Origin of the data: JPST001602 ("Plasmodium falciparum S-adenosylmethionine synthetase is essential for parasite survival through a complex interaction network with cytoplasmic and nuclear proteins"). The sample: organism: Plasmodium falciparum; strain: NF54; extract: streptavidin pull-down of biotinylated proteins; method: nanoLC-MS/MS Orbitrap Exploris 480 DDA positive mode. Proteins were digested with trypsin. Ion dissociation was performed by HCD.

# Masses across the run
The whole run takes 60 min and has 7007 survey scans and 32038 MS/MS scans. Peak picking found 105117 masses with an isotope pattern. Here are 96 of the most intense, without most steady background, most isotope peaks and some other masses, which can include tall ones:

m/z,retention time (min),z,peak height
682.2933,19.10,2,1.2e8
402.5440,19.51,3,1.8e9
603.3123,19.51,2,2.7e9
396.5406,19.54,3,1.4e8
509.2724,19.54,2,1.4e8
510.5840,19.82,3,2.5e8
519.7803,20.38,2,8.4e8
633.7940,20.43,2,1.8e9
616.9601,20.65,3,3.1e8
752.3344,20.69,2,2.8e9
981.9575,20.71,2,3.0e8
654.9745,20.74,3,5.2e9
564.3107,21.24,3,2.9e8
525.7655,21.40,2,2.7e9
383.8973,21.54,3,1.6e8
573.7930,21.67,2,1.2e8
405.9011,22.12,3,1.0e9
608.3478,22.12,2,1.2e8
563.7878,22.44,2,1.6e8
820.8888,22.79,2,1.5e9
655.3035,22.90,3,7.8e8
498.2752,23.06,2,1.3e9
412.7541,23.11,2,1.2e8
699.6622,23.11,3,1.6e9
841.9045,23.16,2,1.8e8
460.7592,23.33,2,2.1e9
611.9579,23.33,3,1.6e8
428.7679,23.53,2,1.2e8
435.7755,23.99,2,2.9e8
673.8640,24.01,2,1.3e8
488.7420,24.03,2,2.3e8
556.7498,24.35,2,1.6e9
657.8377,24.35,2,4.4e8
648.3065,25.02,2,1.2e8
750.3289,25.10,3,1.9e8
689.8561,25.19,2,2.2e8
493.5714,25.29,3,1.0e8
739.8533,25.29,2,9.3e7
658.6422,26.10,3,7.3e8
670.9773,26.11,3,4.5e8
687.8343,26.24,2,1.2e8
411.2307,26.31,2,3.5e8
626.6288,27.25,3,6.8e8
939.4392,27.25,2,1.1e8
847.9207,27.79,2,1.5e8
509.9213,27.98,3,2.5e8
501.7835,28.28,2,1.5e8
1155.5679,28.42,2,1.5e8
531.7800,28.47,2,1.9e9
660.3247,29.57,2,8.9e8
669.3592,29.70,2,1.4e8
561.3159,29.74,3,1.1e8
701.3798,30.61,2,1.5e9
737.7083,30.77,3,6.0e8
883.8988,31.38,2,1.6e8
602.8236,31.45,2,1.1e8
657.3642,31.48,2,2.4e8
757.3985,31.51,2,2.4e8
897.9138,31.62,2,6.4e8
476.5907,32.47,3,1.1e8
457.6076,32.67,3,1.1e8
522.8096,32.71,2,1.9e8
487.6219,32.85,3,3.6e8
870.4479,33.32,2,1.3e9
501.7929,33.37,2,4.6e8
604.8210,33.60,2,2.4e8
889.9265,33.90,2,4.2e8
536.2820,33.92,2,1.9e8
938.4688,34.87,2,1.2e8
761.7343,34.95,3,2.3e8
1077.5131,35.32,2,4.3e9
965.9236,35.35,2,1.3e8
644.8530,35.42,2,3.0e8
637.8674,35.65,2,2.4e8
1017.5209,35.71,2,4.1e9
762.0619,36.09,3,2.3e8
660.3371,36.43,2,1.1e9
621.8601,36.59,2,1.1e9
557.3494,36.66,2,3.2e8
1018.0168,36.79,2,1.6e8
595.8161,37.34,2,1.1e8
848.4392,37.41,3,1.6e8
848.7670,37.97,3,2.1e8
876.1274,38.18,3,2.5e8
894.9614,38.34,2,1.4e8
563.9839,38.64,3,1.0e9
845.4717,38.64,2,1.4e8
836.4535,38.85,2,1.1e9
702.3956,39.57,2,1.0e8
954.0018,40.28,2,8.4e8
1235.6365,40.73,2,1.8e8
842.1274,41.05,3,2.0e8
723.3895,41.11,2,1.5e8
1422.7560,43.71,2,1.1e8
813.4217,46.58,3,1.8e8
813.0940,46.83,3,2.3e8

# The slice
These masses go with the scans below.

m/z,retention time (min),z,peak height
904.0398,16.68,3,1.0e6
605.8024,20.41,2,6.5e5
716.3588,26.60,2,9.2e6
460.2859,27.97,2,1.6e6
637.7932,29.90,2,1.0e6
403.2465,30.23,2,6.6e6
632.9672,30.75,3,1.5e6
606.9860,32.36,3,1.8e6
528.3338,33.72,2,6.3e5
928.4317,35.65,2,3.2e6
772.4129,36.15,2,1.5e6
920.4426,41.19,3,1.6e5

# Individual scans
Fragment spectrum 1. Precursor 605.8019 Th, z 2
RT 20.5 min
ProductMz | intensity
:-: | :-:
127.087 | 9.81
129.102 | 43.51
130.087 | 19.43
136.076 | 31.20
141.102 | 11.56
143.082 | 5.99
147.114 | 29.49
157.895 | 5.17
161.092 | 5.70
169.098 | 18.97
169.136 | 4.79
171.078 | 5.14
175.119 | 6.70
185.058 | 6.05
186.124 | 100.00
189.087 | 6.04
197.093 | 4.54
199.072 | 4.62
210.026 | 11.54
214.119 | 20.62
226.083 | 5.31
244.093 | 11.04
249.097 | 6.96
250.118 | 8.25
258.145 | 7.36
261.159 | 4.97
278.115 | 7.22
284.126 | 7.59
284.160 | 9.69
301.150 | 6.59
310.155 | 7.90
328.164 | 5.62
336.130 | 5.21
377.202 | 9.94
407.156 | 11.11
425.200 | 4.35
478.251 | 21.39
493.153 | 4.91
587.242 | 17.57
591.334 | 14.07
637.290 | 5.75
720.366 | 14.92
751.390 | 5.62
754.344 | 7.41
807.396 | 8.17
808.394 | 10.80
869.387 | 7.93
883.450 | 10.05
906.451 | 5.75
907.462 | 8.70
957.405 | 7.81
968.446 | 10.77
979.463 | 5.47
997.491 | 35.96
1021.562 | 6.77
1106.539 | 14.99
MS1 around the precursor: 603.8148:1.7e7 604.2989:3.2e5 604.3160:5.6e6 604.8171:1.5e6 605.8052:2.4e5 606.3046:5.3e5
Peptide candidates:
- NVNYEITTEK (confidence 0.99)
Fragment assignments: y_1-H2O = 129.102; y_1-NH3 = 130.087; Imm-Y = 136.076; y_1 = 147.114; a_2 = 186.124; b_2-NH3 = 197.093; b_2 = 214.119; internal NY-CO = 250.118; y_2-H2O = 258.145; internal NY = 278.115; b_3-H2O = 310.155; b_3 = 328.164; y_3 = 377.202; internal NYE = 407.156; y_4 = 478.251; y_5 = 591.334; y_6 = 720.366; y_7 = 883.450; y_8-H2O = 979.463; y_8 = 997.491

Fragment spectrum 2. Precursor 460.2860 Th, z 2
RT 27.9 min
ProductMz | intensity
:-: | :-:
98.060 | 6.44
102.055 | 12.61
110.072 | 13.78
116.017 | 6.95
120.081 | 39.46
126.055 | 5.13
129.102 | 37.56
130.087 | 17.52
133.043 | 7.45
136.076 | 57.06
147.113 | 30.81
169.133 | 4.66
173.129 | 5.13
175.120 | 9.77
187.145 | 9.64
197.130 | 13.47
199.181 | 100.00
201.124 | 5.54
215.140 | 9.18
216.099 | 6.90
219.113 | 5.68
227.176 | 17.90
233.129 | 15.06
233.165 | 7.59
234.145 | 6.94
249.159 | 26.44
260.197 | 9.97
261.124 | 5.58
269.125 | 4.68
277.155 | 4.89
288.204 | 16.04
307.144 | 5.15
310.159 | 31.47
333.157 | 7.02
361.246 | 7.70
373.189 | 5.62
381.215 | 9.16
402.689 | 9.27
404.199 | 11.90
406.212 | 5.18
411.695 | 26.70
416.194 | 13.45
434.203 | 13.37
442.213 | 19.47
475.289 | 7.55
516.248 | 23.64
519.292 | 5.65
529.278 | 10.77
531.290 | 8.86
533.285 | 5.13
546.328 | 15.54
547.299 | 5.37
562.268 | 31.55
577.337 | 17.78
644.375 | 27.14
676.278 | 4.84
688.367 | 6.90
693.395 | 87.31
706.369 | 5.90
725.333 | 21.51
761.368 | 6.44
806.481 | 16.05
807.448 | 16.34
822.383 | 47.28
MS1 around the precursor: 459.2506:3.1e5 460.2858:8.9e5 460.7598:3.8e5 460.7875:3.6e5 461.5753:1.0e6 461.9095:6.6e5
Peptide candidates:
- IIFANTIK (confidence 0.99)
Fragment assignments: Imm-F = 120.081; y_1-H2O = 129.102; y_1-NH3 = 130.087; y_1 = 147.113; a_2 = 199.181; b_2 = 227.176; y_2 = 260.197; internal FAN = 333.157; y_3 = 361.246; internal FANT = 434.203; y_4 = 475.289; y_5 = 546.328; y_6 = 693.395; y_7 = 806.481

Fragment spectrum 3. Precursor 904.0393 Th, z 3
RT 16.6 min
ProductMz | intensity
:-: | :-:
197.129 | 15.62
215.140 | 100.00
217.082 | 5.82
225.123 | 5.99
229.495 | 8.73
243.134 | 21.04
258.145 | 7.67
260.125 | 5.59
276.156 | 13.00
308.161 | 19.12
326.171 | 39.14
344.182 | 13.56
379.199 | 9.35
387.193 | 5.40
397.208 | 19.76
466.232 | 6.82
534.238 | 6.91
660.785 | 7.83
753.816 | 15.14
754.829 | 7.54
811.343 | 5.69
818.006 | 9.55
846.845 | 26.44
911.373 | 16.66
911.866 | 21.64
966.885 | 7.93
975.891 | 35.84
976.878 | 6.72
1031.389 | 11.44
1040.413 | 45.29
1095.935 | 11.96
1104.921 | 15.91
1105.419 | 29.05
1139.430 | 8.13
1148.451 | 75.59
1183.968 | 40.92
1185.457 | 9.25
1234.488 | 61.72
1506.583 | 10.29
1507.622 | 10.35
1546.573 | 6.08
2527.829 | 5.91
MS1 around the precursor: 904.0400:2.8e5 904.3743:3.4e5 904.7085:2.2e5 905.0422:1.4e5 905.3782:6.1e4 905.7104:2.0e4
Peptide candidates:
- EITASEEEEGEGEGEREGEEEEEK (confidence 0.99)
Fragment assignments: a_2 = 215.140; internal SE = 217.082; b_2-H2O = 225.123; b_2 = 243.134; y_2-H2O = 258.145; internal TAS = 260.125; y_2 = 276.156; b_3-H2O = 326.171; b_3 = 344.182; y_3-H2O = 387.193; b_4-H2O = 397.208; y_4 = 534.238; y_11++ = 660.785; y_13++ = 753.816; y_15++ = 846.845; y_16++ = 911.373; y_17-H2O++ = 966.885; y_17++ = 975.891; y_18++ = 1040.413; y_19-H2O++ = 1095.935; y_19++ = 1104.921; y_19++ M+1 = 1105.419; y_20++ = 1148.451; y_21++ = 1183.968; y_22++ = 1234.488

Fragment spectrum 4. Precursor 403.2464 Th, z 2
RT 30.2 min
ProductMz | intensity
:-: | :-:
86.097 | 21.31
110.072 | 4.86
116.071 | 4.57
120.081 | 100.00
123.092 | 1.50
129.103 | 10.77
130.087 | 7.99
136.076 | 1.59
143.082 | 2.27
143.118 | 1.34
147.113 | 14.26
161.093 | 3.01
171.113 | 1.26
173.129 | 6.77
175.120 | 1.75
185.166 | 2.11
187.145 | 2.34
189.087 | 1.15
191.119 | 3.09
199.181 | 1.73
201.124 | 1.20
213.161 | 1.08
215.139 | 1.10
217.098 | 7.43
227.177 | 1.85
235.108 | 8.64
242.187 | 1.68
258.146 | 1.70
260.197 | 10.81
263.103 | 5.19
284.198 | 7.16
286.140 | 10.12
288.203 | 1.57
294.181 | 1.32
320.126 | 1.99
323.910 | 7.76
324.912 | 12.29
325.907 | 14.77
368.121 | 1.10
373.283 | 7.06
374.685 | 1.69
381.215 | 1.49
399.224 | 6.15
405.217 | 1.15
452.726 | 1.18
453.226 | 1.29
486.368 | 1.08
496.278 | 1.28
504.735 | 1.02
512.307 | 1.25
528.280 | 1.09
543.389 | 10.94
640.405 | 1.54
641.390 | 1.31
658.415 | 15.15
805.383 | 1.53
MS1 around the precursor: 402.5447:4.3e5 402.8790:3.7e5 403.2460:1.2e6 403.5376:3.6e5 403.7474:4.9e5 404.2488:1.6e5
Peptide candidates:
- FDGILLK (confidence 0.50)
- FDGLIIK (confidence 0.50)
The I/L forms fit the peaks equally well.
Fragment assignments for the first candidate: Imm-L/I = 86.097; Imm-F = 120.081; y_1-H2O = 129.103; y_1-NH3 = 130.087; internal GI-CO = 143.118; y_1 = 147.113; internal GI = 171.113; internal IL-CO = 199.181; internal IL = 227.177; a_2 = 235.108; y_2-H2O = 242.187; y_2 = 260.197; b_2 = 263.103; internal GIL = 284.198; internal DGI = 286.140; b_3 = 320.126; y_3 = 373.283; internal DGIL = 399.224; y_4 = 486.368; b_5-H2O = 528.280; y_5 = 543.389; y_6-H2O = 640.405; y_6-NH3 = 641.390; y_6 = 658.415

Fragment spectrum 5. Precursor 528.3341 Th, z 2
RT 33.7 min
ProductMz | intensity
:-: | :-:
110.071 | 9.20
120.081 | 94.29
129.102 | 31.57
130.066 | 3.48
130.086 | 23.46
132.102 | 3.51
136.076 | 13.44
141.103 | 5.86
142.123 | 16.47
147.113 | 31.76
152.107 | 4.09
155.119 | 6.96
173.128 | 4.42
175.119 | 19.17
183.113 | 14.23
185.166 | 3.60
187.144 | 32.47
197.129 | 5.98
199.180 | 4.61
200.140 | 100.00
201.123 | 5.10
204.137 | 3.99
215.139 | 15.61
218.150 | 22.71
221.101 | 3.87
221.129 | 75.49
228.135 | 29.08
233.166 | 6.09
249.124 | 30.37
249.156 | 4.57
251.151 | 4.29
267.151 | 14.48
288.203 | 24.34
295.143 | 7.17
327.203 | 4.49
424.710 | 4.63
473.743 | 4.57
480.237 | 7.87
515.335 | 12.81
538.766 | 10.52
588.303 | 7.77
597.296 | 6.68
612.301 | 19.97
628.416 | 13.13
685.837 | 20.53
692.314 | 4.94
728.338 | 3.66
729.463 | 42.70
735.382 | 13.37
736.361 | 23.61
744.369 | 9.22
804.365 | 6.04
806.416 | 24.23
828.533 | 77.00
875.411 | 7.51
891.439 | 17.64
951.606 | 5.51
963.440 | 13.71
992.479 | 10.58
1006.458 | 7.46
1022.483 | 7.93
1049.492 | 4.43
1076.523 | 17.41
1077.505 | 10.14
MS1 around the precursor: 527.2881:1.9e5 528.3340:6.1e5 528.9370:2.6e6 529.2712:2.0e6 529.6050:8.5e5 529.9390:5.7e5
Peptide candidates:
- NIVTINLIR (confidence 0.99)
Fragment assignments: y_1 = 175.119; a_2 = 200.140; b_2 = 228.135; y_2 = 288.203; b_3 = 327.203; y_4 = 515.335; y_5 = 628.416; y_6 = 729.463; y_7 = 828.533

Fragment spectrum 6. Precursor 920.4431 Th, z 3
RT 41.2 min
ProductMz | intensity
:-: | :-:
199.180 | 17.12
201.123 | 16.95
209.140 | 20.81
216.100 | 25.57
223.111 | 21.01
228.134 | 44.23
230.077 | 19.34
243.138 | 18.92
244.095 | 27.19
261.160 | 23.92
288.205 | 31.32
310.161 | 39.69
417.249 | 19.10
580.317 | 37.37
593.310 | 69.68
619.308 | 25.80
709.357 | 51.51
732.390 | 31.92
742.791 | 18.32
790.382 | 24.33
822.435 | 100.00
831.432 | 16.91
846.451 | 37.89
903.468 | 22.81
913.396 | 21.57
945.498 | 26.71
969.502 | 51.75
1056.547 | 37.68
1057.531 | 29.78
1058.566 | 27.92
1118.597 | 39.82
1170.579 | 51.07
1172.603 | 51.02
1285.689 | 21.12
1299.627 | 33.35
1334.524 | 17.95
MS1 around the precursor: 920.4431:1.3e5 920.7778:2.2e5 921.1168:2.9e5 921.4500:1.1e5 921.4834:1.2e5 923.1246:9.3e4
Peptide candidates:
- KDDFLLNLEENEENSFLEYEIR (confidence 0.99)
Fragment assignments: internal EN-CO = 216.100; internal LN = 228.134; internal LE = 243.138; internal EN = 244.095; internal FL = 261.160; y_2 = 288.205; b_5++ = 310.161; y_3 = 417.249; y_4 = 580.317; b_5 = 619.308; y_5 = 709.357; b_6 = 732.390; y_6 = 822.435; b_7 = 846.451; y_7 = 969.502; y_8 = 1056.547; y_9 = 1170.579; y_10 = 1299.627

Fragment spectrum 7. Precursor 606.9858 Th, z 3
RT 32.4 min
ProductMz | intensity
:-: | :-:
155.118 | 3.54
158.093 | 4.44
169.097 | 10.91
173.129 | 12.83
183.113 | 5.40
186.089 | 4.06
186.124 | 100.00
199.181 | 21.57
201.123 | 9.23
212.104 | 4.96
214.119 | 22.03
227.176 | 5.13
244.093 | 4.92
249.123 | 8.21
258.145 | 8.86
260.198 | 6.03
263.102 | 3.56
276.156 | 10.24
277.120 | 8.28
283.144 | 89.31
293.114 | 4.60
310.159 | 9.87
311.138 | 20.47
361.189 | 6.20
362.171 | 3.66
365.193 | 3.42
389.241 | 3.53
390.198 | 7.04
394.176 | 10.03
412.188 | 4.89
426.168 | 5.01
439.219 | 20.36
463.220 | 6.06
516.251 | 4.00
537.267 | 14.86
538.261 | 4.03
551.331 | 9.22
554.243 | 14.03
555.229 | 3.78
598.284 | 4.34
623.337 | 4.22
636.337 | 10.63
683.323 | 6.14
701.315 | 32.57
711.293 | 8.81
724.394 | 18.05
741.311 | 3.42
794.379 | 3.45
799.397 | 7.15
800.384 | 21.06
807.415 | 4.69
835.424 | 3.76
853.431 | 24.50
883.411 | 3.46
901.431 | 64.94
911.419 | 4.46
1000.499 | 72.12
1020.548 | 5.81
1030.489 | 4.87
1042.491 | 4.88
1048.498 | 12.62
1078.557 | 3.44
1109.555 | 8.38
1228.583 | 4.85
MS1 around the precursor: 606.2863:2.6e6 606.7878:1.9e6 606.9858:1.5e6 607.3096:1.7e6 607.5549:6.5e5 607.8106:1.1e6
Peptide candidates:
- LLNLHSVNEYVFNEK (confidence 0.99)
Fragment assignments: a_2 = 199.181; b_2 = 227.176; y_2-H2O = 258.145; y_2 = 276.156; y_5-NH3++ = 310.159; b_7++ = 389.241; y_3 = 390.198; y_4 = 537.267; y_5 = 636.337; y_11++ = 683.323; y_6 = 799.397; y_14++ = 853.431; y_7-NH3 = 911.419; b_9 = 1020.548; y_8 = 1042.491; y_10 = 1228.583
Another precursor seems to contribute: YFTVFDYEK (2+), giving b_2 = 311.138; b_3 = 412.188; y_3 = 439.219; y_4 = 554.243; y_5 = 701.315; y_6 = 800.384; y_7 = 901.431; y_8 = 1048.498

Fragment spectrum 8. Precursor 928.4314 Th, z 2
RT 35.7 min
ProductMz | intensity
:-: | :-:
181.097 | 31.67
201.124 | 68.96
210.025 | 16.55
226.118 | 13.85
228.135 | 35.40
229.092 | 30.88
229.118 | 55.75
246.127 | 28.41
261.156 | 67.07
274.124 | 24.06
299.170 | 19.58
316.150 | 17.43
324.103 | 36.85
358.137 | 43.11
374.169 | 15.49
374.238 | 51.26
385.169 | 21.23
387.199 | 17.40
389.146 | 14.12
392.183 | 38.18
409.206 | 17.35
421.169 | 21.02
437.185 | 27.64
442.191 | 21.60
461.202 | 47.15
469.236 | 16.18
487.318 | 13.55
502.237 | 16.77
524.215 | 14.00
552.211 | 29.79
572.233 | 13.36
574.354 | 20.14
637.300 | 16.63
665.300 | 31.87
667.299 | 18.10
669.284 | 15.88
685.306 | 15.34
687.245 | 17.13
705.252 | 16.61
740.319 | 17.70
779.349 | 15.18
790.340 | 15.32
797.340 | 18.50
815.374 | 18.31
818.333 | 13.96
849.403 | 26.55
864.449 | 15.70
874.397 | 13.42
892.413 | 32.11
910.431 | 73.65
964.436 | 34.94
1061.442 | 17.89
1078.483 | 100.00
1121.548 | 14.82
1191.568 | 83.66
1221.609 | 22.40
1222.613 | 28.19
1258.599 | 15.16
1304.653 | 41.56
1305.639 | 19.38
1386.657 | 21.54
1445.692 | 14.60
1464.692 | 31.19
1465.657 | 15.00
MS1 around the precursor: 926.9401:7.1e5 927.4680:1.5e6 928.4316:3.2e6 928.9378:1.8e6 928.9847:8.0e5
Peptide candidates:
- DLYC[Carbamidomethyl]LINDC[Carbamidomethyl]DSIINK (confidence 0.99)
Fragment assignments: a_2 = 201.124; internal IN = 228.135; b_2 = 229.118; internal C[Carbamidomethyl]L-CO = 246.127; y_2 = 261.156; internal C[Carbamidomethyl]L = 274.124; internal DSI = 316.150; internal YC[Carbamidomethyl] = 324.103; b_3-H2O = 374.169; y_3 = 374.238; b_3 = 392.183; internal LYC[Carbamidomethyl] = 437.185; y_4 = 487.318; a_4 = 524.215; b_4 = 552.211; y_5 = 574.354; a_5 = 637.300; b_5 = 665.300; y_7 = 849.403; b_7-H2O = 874.397; b_7 = 892.413; y_8 = 964.436; y_9-NH3 = 1061.442; y_9 = 1078.483; y_10 = 1191.568; y_11 = 1304.653; y_12 = 1464.692

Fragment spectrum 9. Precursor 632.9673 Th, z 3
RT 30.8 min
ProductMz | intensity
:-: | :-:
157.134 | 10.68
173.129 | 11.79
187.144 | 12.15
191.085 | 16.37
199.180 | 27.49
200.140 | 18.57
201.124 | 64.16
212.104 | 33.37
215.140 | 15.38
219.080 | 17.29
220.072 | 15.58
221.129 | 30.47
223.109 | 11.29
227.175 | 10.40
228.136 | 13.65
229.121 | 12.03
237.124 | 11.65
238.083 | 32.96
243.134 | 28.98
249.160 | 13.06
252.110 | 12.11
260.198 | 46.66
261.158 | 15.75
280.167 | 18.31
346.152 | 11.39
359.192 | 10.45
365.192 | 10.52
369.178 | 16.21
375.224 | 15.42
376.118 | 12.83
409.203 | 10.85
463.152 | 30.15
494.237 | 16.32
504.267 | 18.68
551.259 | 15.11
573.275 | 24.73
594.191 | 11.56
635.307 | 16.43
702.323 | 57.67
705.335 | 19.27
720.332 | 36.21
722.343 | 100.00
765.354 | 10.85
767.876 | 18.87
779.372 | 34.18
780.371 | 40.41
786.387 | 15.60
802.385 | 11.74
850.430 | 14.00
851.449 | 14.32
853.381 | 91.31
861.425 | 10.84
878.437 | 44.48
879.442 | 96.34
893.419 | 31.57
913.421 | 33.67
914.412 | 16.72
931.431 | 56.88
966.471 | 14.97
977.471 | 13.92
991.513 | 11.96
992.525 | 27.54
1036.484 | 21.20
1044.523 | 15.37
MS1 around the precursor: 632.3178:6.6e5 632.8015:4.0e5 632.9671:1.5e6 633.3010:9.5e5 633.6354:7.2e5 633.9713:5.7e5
Peptide candidates:
- EPHLNEPNIMSMEDIK (confidence 0.99)
Fragment assignments: y_2 = 260.198; b_3-H2O = 346.152; internal HLN = 365.192; y_3 = 375.224; internal MED = 376.118; b_7++ = 409.203; internal SMED = 463.152; internal HLNE = 494.237; y_4 = 504.267; b_5-H2O = 573.275; y_5 = 635.307; b_6-H2O = 702.323; b_6 = 720.332; y_6 = 722.343; y_7 = 853.381; b_8-H2O = 913.421; b_8-NH3 = 914.412; b_8 = 931.431; y_8 = 966.471; b_9 = 1044.523

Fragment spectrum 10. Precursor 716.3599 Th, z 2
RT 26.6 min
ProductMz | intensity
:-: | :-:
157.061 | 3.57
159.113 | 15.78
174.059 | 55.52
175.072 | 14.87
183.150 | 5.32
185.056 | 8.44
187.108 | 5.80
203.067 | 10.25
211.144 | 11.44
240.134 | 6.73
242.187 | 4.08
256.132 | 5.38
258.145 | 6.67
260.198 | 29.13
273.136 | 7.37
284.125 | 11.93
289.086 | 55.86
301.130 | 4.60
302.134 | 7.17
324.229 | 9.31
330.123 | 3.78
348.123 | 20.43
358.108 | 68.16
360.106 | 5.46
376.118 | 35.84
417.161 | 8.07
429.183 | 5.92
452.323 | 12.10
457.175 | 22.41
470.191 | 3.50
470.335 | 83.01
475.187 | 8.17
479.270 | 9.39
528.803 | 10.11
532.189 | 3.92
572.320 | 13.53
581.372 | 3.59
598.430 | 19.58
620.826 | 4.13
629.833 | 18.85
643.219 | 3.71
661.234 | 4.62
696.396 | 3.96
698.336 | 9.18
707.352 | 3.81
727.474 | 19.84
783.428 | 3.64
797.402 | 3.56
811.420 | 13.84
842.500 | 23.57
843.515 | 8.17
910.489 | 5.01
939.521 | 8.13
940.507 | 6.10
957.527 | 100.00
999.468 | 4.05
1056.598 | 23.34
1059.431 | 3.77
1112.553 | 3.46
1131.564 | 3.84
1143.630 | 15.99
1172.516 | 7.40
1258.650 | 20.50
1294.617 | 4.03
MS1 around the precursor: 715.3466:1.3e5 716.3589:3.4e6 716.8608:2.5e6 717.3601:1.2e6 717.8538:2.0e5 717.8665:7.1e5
Peptide candidates:
- [Acetyl]-MDSVDDEKPIIK (confidence 0.99)
Fragment assignments: internal SV-CO = 159.113; b_1 = 174.059; internal DS-CO = 175.072; internal PI-CO = 183.150; internal DS-H2O = 185.056; internal SV = 187.108; internal DS = 203.067; internal PI = 211.144; internal EK-H2O = 240.134; y_2-H2O = 242.187; internal EK = 258.145; y_2 = 260.198; internal DSV-H2O = 284.125; b_2 = 289.086; internal DSV = 302.134; internal PII = 324.229; a_3 = 348.123; b_3-H2O = 358.108; internal DDE = 360.106; b_3 = 376.118; internal DSVD = 417.161; y_4-H2O = 452.323; b_4-H2O = 457.175; y_4 = 470.335; b_4 = 475.187; y_8++ = 479.270; y_9++ = 528.803; y_10++ = 572.320; y_5 = 598.430; y_11-H2O++ = 620.826; y_11++ = 629.833; prec-H2O++ = 707.352; y_6 = 727.474; y_7 = 842.500; y_8-H2O = 939.521; y_8-NH3 = 940.507; y_8 = 957.527; y_9 = 1056.598; b_9 = 1059.431; y_10 = 1143.630; b_10 = 1172.516; y_11 = 1258.650

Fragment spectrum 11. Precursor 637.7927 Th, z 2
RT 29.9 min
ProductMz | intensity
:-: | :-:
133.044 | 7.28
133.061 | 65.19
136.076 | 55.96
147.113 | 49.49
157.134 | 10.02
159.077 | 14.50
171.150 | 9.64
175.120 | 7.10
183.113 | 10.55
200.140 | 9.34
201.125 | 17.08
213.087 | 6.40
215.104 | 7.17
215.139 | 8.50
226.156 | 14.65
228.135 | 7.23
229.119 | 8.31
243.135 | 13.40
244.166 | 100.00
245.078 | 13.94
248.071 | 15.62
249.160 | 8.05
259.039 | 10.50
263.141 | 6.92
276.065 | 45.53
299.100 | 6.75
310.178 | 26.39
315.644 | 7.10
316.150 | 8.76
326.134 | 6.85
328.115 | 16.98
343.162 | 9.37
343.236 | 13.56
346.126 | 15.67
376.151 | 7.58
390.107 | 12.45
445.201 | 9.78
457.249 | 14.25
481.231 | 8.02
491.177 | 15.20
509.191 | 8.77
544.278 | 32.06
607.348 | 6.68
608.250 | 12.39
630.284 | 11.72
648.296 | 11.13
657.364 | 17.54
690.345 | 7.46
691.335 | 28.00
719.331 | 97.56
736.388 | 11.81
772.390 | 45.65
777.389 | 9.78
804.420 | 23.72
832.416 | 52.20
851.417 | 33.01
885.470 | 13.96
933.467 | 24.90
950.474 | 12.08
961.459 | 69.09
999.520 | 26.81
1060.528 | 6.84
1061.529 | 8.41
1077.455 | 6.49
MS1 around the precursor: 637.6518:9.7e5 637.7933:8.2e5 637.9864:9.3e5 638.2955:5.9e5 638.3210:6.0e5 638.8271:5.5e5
Peptide candidates:
- DC[Carbamidomethyl]NIDISFYK (confidence 0.99)
Fragment assignments: Imm-C(cam) = 133.044; Imm-Y = 136.076; y_1 = 147.113; a_2 = 248.071; b_2 = 276.065; y_2 = 310.178; internal DIS = 316.150; internal NID = 343.162; b_3 = 390.107; y_3 = 457.249; y_4 = 544.278; y_5 = 657.364; y_6 = 772.390; y_7 = 885.470; y_8 = 999.520

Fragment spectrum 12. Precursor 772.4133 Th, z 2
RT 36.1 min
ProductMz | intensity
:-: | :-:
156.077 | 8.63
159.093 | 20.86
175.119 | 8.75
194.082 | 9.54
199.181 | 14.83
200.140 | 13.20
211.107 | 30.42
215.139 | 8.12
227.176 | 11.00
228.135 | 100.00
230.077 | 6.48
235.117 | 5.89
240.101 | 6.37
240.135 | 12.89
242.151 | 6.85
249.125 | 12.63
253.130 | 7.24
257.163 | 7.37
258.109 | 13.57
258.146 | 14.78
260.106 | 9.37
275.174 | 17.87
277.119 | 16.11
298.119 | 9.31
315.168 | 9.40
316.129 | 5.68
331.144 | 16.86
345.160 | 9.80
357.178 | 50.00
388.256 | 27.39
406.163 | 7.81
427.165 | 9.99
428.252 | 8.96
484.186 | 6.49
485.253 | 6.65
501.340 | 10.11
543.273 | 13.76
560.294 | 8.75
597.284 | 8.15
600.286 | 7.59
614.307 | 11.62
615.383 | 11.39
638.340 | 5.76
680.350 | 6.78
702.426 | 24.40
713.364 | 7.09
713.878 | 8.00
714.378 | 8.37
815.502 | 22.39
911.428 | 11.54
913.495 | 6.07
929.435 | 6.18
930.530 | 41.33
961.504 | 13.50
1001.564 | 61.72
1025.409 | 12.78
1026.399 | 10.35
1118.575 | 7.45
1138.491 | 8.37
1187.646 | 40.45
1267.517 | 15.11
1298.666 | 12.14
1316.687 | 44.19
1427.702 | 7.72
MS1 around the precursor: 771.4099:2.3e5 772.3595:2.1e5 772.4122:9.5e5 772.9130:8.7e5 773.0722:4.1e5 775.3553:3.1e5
Peptide candidates:
- VQEWADLSNILQK (confidence 0.99)
Fragment assignments: Imm-W = 159.093; internal IL-CO = 199.181; a_2 = 200.140; b_2-NH3 = 211.107; internal IL = 227.176; b_2 = 228.135; internal LQ = 242.151; y_2-H2O = 257.163; internal QE = 258.109; y_2-NH3 = 258.146; y_2 = 275.174; internal EW-H2O = 298.119; internal LSN = 315.168; internal EW = 316.129; b_3 = 357.178; y_3 = 388.256; internal LSNI = 428.252; y_4 = 501.340; y_5 = 615.383; y_12-H2O++ = 713.878; y_12-H2O++ M+1 = 714.378; y_7 = 815.502; b_8-H2O = 911.428; y_8-NH3 = 913.495; b_8 = 929.435; y_8 = 930.530; y_9 = 1001.564; y_10 = 1187.646; y_11-H2O = 1298.666; y_11 = 1316.687

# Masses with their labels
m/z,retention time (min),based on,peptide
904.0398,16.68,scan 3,EITASEEEEGEGEGEREGEEEEEK
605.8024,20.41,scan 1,NVNYEITTEK
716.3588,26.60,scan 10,[Acetyl]-MDSVDDEKPIIK
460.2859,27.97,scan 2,IIFANTIK
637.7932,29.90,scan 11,DC[Carbamidomethyl]NIDISFYK
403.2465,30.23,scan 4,FDGILLK (I or L uncertain)
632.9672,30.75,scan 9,EPHLNEPNIMSMEDIK
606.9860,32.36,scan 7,LLNLHSVNEYVFNEK
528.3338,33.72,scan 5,NIVTINLIR
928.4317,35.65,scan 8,DLYC[Carbamidomethyl]LINDC[Carbamidomethyl]DSIINK
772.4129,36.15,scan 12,VQEWADLSNILQK
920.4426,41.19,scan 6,KDDFLLNLEENEENSFLEYEIR